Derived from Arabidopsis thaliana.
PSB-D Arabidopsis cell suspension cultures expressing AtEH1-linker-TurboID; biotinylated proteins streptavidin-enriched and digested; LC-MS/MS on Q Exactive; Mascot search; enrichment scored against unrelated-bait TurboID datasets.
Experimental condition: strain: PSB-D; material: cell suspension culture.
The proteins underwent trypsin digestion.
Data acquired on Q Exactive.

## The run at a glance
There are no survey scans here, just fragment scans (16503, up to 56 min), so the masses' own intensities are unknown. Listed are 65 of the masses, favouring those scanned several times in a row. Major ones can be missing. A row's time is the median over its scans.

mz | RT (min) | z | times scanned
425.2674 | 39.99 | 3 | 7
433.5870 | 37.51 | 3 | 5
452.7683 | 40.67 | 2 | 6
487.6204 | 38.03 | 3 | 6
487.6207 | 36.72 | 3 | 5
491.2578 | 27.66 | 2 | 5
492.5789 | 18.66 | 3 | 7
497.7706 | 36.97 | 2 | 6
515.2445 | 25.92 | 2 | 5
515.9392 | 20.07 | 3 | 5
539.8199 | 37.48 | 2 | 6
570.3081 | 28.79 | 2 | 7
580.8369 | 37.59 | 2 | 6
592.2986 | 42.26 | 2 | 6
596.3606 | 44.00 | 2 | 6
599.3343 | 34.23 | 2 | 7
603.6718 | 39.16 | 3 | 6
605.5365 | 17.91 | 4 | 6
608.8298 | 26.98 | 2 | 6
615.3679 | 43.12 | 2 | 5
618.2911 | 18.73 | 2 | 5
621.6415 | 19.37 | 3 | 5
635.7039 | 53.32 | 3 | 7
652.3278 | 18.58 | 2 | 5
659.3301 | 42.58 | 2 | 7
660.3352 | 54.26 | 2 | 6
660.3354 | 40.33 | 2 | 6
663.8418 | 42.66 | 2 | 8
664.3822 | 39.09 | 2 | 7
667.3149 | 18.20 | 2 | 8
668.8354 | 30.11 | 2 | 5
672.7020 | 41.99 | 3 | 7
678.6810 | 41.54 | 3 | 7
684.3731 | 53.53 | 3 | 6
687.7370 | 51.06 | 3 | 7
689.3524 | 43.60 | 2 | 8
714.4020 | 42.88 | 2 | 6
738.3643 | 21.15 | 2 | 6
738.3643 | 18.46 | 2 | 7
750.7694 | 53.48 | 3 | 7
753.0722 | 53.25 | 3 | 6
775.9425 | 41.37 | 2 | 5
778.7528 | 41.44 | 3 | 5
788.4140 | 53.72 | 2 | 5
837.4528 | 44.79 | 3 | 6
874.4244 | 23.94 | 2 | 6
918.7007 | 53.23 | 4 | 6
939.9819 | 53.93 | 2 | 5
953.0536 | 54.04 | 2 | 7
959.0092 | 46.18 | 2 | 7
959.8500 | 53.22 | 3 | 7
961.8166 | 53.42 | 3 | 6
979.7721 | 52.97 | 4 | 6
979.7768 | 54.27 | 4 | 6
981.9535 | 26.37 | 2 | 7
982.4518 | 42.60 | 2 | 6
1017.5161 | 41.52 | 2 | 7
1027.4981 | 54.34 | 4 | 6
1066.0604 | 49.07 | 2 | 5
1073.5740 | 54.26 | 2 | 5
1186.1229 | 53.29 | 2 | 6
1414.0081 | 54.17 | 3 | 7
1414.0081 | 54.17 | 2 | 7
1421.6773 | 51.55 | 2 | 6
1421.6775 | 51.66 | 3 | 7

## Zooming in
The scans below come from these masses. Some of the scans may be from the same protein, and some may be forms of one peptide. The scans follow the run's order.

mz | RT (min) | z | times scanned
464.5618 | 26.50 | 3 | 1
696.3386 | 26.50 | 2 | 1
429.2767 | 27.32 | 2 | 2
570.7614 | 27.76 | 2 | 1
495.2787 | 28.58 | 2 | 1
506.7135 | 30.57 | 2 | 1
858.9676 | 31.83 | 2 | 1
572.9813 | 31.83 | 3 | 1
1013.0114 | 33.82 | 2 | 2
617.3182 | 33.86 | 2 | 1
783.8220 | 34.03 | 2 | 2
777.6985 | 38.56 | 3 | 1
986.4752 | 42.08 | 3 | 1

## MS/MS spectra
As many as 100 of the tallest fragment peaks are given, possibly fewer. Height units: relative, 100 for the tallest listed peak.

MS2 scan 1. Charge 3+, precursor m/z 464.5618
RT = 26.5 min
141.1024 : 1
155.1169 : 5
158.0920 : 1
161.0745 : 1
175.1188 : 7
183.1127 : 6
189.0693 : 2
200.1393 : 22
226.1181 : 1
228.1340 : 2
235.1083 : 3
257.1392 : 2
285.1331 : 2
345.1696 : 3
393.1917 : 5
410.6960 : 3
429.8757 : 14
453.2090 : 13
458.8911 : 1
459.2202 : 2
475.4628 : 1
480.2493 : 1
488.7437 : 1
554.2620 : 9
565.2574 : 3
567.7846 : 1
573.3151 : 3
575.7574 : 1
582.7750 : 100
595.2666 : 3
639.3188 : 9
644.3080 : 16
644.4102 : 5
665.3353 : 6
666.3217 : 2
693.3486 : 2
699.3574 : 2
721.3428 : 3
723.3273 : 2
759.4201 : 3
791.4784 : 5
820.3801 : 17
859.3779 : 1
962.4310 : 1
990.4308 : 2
Rank 1: NLGMRPGAMASMR (0.99)
From: Eukaryotic translation initiation factor isoform 4G-2 (EIF(ISO)4G2, O82233)
What each peak is: 158.0920 y1-NH3 | 161.0745 internal-GM-CO | 175.1188 y1 | 189.0693 internal-GM | 200.1393 a2 | 226.1181 internal-PGA | 228.1340 b2 | 345.1696 internal-GMR | 393.1917 y3 | 410.6960 y8++ | 488.7437 y9++ | 554.2620 y10++ | 582.7750 y11++ | 595.2666 y5 | 639.3188 y12++ | 723.3273 y7 | 820.3801 y8

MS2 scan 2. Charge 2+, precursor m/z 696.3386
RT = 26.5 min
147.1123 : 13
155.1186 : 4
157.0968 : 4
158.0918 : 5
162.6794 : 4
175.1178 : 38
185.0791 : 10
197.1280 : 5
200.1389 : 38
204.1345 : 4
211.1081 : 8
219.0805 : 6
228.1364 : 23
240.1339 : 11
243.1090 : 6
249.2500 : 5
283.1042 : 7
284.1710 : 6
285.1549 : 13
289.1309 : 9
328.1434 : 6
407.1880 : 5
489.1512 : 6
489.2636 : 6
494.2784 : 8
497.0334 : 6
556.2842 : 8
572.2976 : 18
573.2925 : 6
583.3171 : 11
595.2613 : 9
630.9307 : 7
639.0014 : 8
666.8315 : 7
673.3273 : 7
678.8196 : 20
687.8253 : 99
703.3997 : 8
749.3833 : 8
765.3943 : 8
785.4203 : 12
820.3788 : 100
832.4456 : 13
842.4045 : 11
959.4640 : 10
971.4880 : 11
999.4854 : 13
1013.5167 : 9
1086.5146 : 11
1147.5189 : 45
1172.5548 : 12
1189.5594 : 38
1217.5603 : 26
Same neutral mass as scan 1, at another charge and at about the same time. The peaks in common include scan 1's b2, y1, y5 and y8.
Rank 1: NLGMRPGAMASMR (0.99)
From: Eukaryotic translation initiation factor isoform 4G-2 (EIF(ISO)4G2, O82233)
What each peak is: 158.0918 y1-NH3 | 175.1178 y1 | 200.1389 a2 | 211.1081 b2-NH3 | 219.0805 internal-SM | 228.1364 b2 | 285.1549 b3 | 289.1309 y2-NH3 | 572.2976 b5 | 595.2613 y5 | 687.8253 prec-NH3++ | 820.3788 y8 | 959.4640 y9-NH3 | 971.4880 a10 | 999.4854 b10 | 1086.5146 b11 | 1147.5189 y11-NH3 | 1189.5594 a12 | 1217.5603 b12

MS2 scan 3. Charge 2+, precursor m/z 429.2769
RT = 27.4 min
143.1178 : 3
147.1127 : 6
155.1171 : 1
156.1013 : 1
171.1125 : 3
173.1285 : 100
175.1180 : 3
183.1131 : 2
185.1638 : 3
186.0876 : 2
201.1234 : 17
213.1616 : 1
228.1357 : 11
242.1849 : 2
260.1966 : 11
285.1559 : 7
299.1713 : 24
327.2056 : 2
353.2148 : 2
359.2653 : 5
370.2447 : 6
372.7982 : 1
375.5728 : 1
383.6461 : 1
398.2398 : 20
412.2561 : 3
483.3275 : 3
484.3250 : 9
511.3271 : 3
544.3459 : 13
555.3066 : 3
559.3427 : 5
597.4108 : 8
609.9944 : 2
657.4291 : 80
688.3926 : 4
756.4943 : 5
Rank 1: TVLNAVIK (0.99)
From: Eukaryotic translation initiation factor isoform 4G-2 (EIF(ISO)4G2, O82233)
What each peak is: 143.1178 internal-AV-CO | 147.1127 y1 | 171.1125 internal-AV | 173.1285 a2 | 183.1131 b2-H2O | 185.1638 internal-VL-CO | 186.0876 internal-NA | 201.1234 b2 | 213.1616 internal-VL | 228.1357 internal-LN | 242.1849 y2-H2O | 260.1966 y2 | 285.1559 internal-NAV | 299.1713 internal-LNA | 359.2653 y3 | 398.2398 internal-VLNA | 544.3459 y5 | 657.4291 y6 | 756.4943 y7

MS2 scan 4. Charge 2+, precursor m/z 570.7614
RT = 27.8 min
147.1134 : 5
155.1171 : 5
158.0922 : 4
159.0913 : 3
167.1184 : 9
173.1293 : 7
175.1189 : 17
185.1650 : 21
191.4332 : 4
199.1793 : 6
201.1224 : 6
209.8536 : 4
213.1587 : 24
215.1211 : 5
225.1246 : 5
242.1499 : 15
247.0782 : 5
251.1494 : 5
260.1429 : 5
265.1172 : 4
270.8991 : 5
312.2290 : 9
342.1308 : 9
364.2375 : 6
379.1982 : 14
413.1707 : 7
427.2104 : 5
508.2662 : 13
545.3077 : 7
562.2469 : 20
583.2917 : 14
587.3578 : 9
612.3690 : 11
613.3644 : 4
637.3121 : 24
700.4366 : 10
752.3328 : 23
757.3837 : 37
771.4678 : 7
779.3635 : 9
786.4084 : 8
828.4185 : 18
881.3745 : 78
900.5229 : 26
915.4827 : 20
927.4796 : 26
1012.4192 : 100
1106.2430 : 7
Rank 1: KMEDEWFR (0.99)
From: Eukaryotic translation initiation factor isoform 4G-2 (EIF(ISO)4G2, O82233)
What each peak is: 158.0922 y1-NH3 | 159.0913 imm W | 175.1189 y1 | 260.1429 b2 | 508.2662 y3 | 562.2469 prec-NH3++ | 637.3121 y4 | 752.3328 y5 | 881.3745 y6 | 1012.4192 y7

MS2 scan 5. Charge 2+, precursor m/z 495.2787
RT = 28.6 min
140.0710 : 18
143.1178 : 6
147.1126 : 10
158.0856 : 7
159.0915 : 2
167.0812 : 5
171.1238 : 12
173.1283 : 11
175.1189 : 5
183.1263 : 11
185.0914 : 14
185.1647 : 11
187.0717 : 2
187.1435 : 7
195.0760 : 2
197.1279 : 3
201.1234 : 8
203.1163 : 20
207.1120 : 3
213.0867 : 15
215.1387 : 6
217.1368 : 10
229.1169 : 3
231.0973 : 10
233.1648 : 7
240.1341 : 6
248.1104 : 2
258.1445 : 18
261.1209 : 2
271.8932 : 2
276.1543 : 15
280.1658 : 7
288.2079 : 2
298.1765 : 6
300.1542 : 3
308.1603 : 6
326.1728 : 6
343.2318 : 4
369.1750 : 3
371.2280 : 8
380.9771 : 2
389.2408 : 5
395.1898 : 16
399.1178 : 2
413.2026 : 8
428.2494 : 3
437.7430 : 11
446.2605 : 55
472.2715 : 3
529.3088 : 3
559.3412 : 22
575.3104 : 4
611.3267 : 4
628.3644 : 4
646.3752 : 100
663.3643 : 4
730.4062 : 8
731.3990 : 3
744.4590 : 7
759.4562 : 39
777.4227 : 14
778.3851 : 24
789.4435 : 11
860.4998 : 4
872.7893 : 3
Rank 1: ETISLGLEK (0.99)
From: Eukaryotic translation initiation factor isoform 4G-2 (EIF(ISO)4G2, O82233)
What each peak is: 147.1126 y1 | 173.1283 internal-IS-CO | 187.1435 internal-TI-CO | 197.1279 internal-TI-H2O | 201.1234 internal-IS | 213.0867 b2-H2O | 215.1387 internal-TI | 231.0973 b2 | 258.1445 y2-H2O | 276.1543 y2 | 300.1542 internal-GLE | 326.1728 b3-H2O | 371.2280 y3-H2O | 389.2408 y3 | 413.2026 b4-H2O | 428.2494 y4-H2O | 446.2605 y4 | 559.3412 y5 | 628.3644 y6-H2O | 646.3752 y6 | 759.4562 y7 | 860.4998 y8

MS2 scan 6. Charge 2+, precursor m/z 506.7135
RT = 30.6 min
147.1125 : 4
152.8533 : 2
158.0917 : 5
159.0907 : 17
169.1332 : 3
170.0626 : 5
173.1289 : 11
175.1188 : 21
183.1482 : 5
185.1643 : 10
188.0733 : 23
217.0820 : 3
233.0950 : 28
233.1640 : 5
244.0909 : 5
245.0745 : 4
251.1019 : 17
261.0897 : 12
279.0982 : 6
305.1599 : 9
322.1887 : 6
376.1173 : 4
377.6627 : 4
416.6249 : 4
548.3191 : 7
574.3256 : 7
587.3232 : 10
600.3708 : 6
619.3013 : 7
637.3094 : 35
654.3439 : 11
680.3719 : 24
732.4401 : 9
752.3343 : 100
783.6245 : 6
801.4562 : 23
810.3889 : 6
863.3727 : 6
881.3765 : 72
Against scan 4, the neutral mass is about 128.10 Da lighter. Recurring here: that scan's y1, y4, y5 and y6.
Rank 1: MEDEWFR (0.99)
From: Eukaryotic translation initiation factor isoform 4G-2 (EIF(ISO)4G2, O82233)
What each peak is: 158.0917 y1-NH3 | 159.0907 imm W | 175.1188 y1 | 217.0820 internal-ED-CO | 233.0950 a2 | 245.0745 internal-ED | 261.0897 b2 | 305.1599 y2-NH3 | 322.1887 y2 | 376.1173 b3 | 619.3013 y4-H2O | 637.3094 y4 | 752.3343 y5 | 863.3727 y6-H2O | 881.3765 y6

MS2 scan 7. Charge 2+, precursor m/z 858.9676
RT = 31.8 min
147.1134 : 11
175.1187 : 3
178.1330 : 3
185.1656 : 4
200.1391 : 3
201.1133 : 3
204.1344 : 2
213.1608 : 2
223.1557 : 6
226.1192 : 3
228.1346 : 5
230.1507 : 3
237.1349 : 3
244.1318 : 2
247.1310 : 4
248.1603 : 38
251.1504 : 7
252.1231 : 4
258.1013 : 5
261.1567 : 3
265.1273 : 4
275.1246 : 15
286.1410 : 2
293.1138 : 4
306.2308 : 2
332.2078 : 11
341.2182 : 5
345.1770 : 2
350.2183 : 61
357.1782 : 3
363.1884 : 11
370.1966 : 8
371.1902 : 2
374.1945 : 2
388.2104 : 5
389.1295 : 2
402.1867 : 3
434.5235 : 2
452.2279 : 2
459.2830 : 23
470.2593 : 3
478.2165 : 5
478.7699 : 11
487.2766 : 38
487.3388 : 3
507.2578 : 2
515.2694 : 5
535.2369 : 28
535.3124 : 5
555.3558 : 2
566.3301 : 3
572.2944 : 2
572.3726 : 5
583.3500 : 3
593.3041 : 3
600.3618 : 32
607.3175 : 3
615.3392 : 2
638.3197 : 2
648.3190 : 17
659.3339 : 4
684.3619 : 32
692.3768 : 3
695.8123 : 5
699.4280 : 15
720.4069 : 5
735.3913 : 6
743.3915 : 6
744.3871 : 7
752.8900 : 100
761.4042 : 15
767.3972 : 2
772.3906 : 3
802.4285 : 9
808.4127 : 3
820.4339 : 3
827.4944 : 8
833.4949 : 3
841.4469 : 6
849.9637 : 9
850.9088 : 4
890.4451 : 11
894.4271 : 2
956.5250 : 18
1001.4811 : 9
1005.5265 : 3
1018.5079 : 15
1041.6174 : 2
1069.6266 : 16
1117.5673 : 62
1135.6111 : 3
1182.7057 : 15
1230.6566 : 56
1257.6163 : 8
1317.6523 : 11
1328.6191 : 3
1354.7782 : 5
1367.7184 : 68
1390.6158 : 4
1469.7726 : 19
Rank 1: IVHHIVQELLGDDTK (0.99)
From: Eukaryotic translation initiation factor isoform 4G-2 (EIF(ISO)4G2, O82233)
What each peak is: 147.1134 y1 | 185.1656 a2 | 200.1391 internal-VQ-CO | 213.1608 b2 | 223.1557 internal-HI-CO | 228.1346 internal-VQ | 230.1507 y2-H2O | 237.1349 internal-VH | 247.1310 internal-HH-CO | 248.1603 y2 | 251.1504 internal-HI | 275.1246 internal-HH | 286.1410 internal-LGD | 332.2078 b3-H2O | 341.2182 internal-IVQ | 345.1770 y3-H2O | 350.2183 b3 | 357.1782 internal-VQE | 363.1884 y3 | 371.1902 internal-QEL | 374.1945 internal-VHH | 388.2104 internal-HHI | 389.1295 internal-GDDT | 459.2830 a4 | 470.2593 b8-NH3++ | 478.2165 y4 | 478.7699 b8++ | 487.2766 b4 | 535.2369 y5 | 535.3124 b9++ | 600.3618 b5 | 607.3175 y11-NH3++ | 648.3190 y6 | 684.3619 y12++ | 699.4280 b6 | 735.3913 b13++ | 743.3915 y7-H2O | 744.3871 y7-NH3 | 752.8900 y13++ | 761.4042 y7 | 802.4285 y14++ | 827.4944 b7 | 849.9637 prec-H2O++ | 890.4451 y8 | 956.5250 b8 | 1001.4811 y9-NH3 | 1018.5079 y9 | 1041.6174 a9 | 1069.6266 b9 | 1117.5673 y10 | 1182.7057 b10 | 1230.6566 y11 | 1367.7184 y12 | 1469.7726 b13

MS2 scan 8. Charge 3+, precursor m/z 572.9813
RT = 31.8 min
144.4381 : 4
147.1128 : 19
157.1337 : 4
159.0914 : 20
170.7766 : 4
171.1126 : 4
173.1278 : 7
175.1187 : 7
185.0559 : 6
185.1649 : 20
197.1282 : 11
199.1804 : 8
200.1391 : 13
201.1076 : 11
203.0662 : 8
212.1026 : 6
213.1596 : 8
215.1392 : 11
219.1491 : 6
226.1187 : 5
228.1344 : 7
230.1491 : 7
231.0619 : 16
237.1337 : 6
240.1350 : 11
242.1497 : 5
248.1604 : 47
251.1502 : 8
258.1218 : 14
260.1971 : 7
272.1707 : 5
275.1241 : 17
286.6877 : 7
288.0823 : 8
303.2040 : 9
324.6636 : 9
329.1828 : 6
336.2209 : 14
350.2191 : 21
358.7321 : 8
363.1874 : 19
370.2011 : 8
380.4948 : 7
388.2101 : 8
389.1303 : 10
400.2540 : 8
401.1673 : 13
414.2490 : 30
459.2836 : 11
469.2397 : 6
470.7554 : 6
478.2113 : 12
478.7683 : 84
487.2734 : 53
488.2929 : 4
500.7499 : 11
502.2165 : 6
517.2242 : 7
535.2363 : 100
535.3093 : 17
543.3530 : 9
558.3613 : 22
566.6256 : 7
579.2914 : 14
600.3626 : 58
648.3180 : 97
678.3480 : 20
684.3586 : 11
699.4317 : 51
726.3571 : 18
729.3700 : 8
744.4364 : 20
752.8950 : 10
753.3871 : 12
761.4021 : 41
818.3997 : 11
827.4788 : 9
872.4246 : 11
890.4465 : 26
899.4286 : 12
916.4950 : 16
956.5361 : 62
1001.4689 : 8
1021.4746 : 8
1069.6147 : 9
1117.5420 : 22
The same neutral mass as scan 7, in a different charge state and at about the same time. The peaks in common include that scan's y3, y4, y5, y6, y7, y8, y12++ and y13++.
Rank 1: IVHHIVQELLGDDTK (0.99)
From: Eukaryotic translation initiation factor isoform 4G-2 (EIF(ISO)4G2, O82233)
What each peak is: 147.1128 y1 | 171.1126 internal-LG | 185.1649 a2 | 200.1391 internal-VQ-CO | 203.0662 internal-DD-CO | 213.1596 b2 | 228.1344 internal-VQ | 230.1491 y2-H2O | 231.0619 internal-DD | 237.1337 internal-VH | 248.1604 y2 | 251.1502 internal-HI | 275.1241 internal-HH | 288.0823 internal-GDD | 324.6636 y6++ | 350.2191 b3 | 363.1874 y3 | 388.2101 internal-HHI | 389.1303 internal-GDDT | 401.1673 internal-LGDD | 414.2490 b7++ | 459.2836 a4 | 478.2113 y4 | 478.7683 b8++ | 487.2734 b4 | 500.7499 y9-H2O++ | 517.2242 y5-H2O | 535.2363 y5 | 535.3093 b9++ | 600.3626 b5 | 648.3180 y6 | 684.3586 y12++ | 699.4317 b6 | 752.8950 y13++ | 761.4021 y7 | 827.4788 b7 | 872.4246 y8-H2O | 890.4465 y8 | 956.5361 b8 | 1001.4689 y9-NH3 | 1069.6147 b9

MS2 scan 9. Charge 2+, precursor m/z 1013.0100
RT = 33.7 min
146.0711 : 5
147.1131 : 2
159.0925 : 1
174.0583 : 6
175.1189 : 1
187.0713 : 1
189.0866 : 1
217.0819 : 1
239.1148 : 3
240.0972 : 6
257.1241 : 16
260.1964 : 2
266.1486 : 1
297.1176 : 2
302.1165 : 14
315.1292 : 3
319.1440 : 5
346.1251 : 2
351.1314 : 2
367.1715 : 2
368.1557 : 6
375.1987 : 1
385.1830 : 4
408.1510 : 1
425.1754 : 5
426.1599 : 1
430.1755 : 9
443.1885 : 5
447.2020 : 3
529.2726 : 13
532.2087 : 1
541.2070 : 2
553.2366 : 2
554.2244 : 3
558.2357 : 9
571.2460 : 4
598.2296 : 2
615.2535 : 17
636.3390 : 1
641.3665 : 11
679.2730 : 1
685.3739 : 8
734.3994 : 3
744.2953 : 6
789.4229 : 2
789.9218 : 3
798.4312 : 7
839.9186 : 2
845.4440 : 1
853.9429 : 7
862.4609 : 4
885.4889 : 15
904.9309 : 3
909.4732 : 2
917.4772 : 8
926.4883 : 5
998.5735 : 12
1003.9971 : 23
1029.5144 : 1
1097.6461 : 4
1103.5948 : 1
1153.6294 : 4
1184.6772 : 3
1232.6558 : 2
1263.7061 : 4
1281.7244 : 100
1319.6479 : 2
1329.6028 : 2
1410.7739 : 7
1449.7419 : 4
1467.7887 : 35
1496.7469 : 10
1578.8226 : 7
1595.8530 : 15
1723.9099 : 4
Rank 1: (ac)-MQQQGEPSVLSLRPGGGGGK (0.99)
From: Eukaryotic translation initiation factor isoform 4G-2 (EIF(ISO)4G2, O82233)
What each peak is: 147.1131 y1 | 174.0583 b1 | 187.0713 internal-GE | 257.1241 internal-QQ | 297.1176 internal-QGE-H2O | 302.1165 b2 | 315.1292 internal-QGE | 375.1987 y5 | 385.1830 internal-QQQ | 430.1755 b3 | 443.1885 internal-QQGE | 529.2726 y7 | 541.2070 b4-NH3 | 558.2357 b4 | 598.2296 b5-NH3 | 615.2535 b5 | 641.3665 y14++ | 685.3739 y8 | 734.3994 y16++ | 744.2953 b6 | 789.4229 y17-H2O++ | 789.9218 y17-NH3++ | 798.4312 y17++ | 853.9429 y18-NH3++ | 862.4609 y18++ | 885.4889 y10 | 917.4772 y19-H2O++ | 926.4883 y19++ | 998.5735 y11 | 1003.9971 prec-H2O++ | 1097.6461 y12 | 1184.6772 y13 | 1263.7061 y14-H2O | 1281.7244 y14 | 1410.7739 y15 | 1467.7887 y16 | 1496.7469 b13 | 1578.8226 y17-NH3 | 1595.8530 y17 | 1723.9099 y18

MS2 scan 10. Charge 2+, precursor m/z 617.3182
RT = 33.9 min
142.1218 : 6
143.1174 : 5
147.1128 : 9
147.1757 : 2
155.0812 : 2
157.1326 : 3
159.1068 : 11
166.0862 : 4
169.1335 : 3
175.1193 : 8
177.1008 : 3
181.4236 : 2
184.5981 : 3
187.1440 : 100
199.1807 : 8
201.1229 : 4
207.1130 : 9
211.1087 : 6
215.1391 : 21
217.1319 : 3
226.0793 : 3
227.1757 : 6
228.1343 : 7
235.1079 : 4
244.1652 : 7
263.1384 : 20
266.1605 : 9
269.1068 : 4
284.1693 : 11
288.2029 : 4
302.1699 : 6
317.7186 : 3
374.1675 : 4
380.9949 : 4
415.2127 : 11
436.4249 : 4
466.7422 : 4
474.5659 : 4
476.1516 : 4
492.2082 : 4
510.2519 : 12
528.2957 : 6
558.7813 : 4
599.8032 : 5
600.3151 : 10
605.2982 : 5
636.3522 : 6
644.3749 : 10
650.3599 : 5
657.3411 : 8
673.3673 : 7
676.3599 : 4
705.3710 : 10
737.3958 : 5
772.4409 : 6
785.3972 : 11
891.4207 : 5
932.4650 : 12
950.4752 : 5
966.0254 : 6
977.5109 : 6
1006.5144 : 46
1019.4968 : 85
Rank 1: TISFQELMHK (0.99)
From: RAF-like serine/threonine-protein kinase 24 (RAF24, O64768)
What each peak is: 147.1128 y1 | 187.1440 a2 | 201.1229 internal-IS | 207.1130 internal-SF-CO | 215.1391 b2 | 235.1079 internal-SF | 266.1605 y2-H2O | 269.1068 internal-MH | 284.1693 y2 | 302.1699 b3 | 415.2127 y3 | 492.2082 internal-SFQE | 510.2519 y8++ | 528.2957 y4 | 657.3411 y5 | 785.3972 y6 | 932.4650 y7 | 1019.4968 y8

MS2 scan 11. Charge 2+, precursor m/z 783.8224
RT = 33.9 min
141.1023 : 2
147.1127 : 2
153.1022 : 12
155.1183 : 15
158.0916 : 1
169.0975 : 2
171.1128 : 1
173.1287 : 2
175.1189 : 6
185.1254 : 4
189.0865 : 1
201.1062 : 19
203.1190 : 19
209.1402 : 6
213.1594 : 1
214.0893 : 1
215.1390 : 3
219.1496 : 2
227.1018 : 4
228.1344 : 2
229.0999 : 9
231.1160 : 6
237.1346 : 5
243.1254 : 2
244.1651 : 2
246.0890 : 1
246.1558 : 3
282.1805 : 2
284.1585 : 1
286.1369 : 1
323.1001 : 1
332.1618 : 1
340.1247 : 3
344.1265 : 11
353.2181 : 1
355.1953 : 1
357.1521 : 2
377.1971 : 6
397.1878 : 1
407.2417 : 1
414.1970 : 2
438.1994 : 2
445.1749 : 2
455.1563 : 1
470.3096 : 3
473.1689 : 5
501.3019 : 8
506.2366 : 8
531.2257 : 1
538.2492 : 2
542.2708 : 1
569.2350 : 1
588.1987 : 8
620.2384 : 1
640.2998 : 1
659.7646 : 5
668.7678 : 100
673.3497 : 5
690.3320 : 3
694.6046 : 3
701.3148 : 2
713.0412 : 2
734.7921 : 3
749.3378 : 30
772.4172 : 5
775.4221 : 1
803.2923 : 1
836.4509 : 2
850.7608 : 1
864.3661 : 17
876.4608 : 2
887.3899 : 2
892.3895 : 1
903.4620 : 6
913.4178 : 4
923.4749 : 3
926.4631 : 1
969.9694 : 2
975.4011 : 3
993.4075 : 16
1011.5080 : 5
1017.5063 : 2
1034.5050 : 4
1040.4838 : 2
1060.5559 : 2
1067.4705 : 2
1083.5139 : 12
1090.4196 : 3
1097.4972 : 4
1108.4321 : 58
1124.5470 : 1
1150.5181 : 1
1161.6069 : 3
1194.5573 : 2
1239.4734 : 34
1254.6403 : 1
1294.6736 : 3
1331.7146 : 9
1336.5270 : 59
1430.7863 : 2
Rank 1: VMPMDEDGWEMAR (0.99)
From: Eukaryotic translation initiation factor isoform 4G-2 (EIF(ISO)4G2, O82233)
What each peak is: 158.0916 y1-NH3 | 175.1189 y1 | 201.1062 internal-MP-CO | 203.1190 a2 | 229.0999 internal-MP | 231.1160 b2 | 246.1558 y2 | 344.1265 internal-PMD | 377.1971 y3 | 473.1689 internal-PMDE | 506.2366 y4 | 588.1987 internal-PMDED | 620.2384 y10++ | 659.7646 y11-H2O++ | 668.7678 y11++ | 749.3378 y6 | 864.3661 y7 | 975.4011 y8-H2O | 993.4075 y8 | 1090.4196 y9-H2O | 1108.4321 y9 | 1239.4734 y10 | 1336.5270 y11

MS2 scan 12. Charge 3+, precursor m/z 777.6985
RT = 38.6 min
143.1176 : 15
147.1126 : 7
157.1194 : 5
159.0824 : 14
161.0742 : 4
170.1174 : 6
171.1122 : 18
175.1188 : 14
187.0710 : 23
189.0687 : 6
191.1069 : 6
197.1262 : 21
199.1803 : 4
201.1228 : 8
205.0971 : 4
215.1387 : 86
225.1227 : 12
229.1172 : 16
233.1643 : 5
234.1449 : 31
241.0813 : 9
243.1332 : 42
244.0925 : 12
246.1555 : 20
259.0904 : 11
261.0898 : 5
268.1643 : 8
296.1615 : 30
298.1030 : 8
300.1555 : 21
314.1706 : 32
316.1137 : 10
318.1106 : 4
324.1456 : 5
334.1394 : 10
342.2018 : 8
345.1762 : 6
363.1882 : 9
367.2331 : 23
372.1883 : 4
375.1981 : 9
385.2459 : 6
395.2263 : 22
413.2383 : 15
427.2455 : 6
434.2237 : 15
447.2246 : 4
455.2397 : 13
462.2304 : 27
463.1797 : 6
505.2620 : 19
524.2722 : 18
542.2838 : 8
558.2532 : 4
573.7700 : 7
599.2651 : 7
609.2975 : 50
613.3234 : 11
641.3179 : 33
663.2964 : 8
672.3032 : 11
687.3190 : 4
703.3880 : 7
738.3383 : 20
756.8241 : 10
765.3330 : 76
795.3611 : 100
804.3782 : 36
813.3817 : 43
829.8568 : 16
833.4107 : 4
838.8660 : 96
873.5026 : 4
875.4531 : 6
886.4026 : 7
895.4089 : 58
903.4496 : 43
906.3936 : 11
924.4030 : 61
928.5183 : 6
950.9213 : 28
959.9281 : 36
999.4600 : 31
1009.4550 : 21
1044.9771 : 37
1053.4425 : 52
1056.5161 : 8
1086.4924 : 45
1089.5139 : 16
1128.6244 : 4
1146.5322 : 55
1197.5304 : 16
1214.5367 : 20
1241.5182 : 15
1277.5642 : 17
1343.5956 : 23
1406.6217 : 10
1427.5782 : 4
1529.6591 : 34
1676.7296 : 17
Rank 1: EIAVELFGEEQSWGNHAAESK (0.99)
From: Eukaryotic translation initiation factor isoform 4G-2 (EIF(ISO)4G2, O82233)
What each peak is: 143.1176 internal-AV-CO | 147.1126 y1 | 171.1122 internal-AV | 187.0710 internal-GE | 201.1228 internal-VE-CO | 205.0971 internal-FG | 215.1387 a2 | 225.1227 b2-H2O | 229.1172 internal-VE | 234.1449 y2 | 241.0813 internal-EE-H2O | 243.1332 b2 | 259.0904 internal-EE | 296.1615 b3-H2O | 298.1030 internal-GEE-H2O | 300.1555 internal-AVE | 314.1706 b3 | 316.1137 internal-GEE | 334.1394 internal-FGE | 342.2018 internal-VEL | 345.1762 y3-H2O | 363.1882 y3 | 385.2459 a4 | 395.2263 b4-H2O | 413.2383 b4 | 434.2237 y4 | 447.2246 internal-ELFG | 463.1797 internal-FGEE | 505.2620 y5 | 524.2722 b5-H2O | 542.2838 b5 | 599.2651 y11-NH3++ | 663.2964 y12-H2O++ | 672.3032 y12++ | 756.8241 y14-NH3++ | 765.3330 y14++ | 813.3817 y8 | 829.8568 y15-H2O++ | 838.8660 y15++ | 886.4026 y16-H2O++ | 895.4089 y16++ | 950.9213 y17-H2O++ | 959.9281 y17++ | 999.4600 y9 | 1009.4550 y18++ | 1044.9771 y19++ | 1086.4924 y10 | 1197.5304 y11-NH3 | 1343.5956 y12 | 1529.6591 y14 | 1676.7296 y15
Likely co-fragmented peptide: AFVHWYVGEGMEEGEFSEAR [z=3] - 175.1188 y1 | 246.1555 y2 | 375.1981 y3 | 455.2397 b4 | 462.2304 y4 | 609.2975 y5 | 641.3179 b5 | 738.3383 y6 | 795.3611 y7 | 804.3782 b6 | 903.4496 b7 | 924.4030 y8 | 1053.4425 y9 | 1089.5139 b9 | 1146.5322 b10 | 1406.6217 b12 | 1427.5782 y13

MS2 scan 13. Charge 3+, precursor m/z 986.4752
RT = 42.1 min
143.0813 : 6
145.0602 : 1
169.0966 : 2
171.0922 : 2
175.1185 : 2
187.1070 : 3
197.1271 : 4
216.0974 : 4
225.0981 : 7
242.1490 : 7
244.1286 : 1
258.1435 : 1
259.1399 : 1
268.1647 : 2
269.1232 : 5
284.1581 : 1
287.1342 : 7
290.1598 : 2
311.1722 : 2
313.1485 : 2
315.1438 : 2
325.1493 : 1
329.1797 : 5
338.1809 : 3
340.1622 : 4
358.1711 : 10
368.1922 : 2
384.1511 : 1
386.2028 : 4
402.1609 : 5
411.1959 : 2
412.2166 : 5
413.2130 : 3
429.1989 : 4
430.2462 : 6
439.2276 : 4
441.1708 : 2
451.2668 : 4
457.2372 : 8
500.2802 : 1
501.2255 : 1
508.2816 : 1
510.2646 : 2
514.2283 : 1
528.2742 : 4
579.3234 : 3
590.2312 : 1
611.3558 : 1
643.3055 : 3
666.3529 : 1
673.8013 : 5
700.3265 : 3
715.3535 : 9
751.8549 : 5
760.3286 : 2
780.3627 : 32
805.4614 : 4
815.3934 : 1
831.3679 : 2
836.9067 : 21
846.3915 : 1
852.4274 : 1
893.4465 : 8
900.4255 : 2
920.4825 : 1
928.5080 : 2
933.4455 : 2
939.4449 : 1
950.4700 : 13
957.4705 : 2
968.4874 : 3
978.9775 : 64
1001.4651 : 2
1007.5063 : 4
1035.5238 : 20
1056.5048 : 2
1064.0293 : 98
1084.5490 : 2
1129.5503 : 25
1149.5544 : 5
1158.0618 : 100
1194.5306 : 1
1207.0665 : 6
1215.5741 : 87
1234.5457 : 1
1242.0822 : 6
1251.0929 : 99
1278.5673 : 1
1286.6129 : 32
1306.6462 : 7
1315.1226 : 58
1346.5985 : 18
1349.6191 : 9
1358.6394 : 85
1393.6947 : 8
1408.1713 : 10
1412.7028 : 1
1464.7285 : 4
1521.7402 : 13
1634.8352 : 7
Rank 1: AAVSGAADGMGLGNILGRPGTGGMMPGMPGTR (0.99)
From: Eukaryotic translation initiation factor isoform 4G-2 (EIF(ISO)4G2, O82233)
What each peak is: 143.0813 b2 | 145.0602 internal-SG | 169.0966 internal-VS-H2O | 175.1185 y1 | 187.1070 internal-VS | 216.0974 internal-SGA | 242.1490 b3 | 244.1286 internal-VSG | 258.1435 internal-AVS | 259.1399 y2-NH3 | 287.1342 internal-SGAA | 311.1722 b4-H2O | 313.1485 internal-PGTG | 329.1797 b4 | 368.1922 b5-H2O | 386.2028 b5 | 413.2130 y4-NH3 | 439.2276 b6-H2O | 457.2372 b6 | 500.2802 a7 | 510.2646 b7-H2O | 528.2742 b7 | 643.3055 b8 | 673.8013 y14++ | 700.3265 b9 | 715.3535 y7 | 751.8549 y15++ | 780.3627 y16++ | 831.3679 b10 | 836.9067 y17++ | 846.3915 y8 | 893.4465 y18++ | 950.4700 y19++ | 978.9775 y20++ | 1001.4651 b12 | 1035.5238 y21++ | 1056.5048 b24++ | 1064.0293 y22++ | 1129.5503 y23++ | 1149.5544 y24-NH3++ | 1158.0618 y24++ | 1207.0665 y25-NH3++ | 1215.5741 y25++ | 1242.0822 y26-H2O++ | 1251.0929 y26++ | 1286.6129 y27++ | 1315.1226 y28++ | 1346.5985 y14 | 1349.6191 y29-H2O++ | 1358.6394 y29++ | 1408.1713 y30++

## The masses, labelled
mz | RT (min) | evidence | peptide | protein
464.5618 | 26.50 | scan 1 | NLGMRPGAMASMR | EIF(ISO)4G2
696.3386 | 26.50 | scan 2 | NLGMRPGAMASMR | EIF(ISO)4G2
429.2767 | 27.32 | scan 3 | TVLNAVIK | EIF(ISO)4G2
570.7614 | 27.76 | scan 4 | KMEDEWFR | EIF(ISO)4G2
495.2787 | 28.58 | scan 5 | ETISLGLEK | EIF(ISO)4G2
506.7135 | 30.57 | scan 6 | MEDEWFR | EIF(ISO)4G2
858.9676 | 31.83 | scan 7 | IVHHIVQELLGDDTK | EIF(ISO)4G2
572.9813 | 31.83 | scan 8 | IVHHIVQELLGDDTK | EIF(ISO)4G2
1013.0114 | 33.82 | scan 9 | (ac)-MQQQGEPSVLSLRPGGGGGK | EIF(ISO)4G2
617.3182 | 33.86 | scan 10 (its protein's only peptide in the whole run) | TISFQELMHK | RAF24 (rests on one peptide)
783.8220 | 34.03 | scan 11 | VMPMDEDGWEMAR | EIF(ISO)4G2
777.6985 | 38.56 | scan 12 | EIAVELFGEEQSWGNHAAESK | EIF(ISO)4G2
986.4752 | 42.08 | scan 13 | AAVSGAADGMGLGNILGRPGTGGMMPGMPGTR | EIF(ISO)4G2

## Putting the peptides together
- Scans 1, 2, 3, 4, 5, 6, 7, 8, 9, 11, 12 and 13: 10 peptides of Eukaryotic translation initiation factor isoform 4G-2 (EIF(ISO)4G2, O82233). These scans cover residues 1-20, 83-103, 320-334, 423-435, 442-486, 622-630, 705-712 and 714-721 of its 747 residues.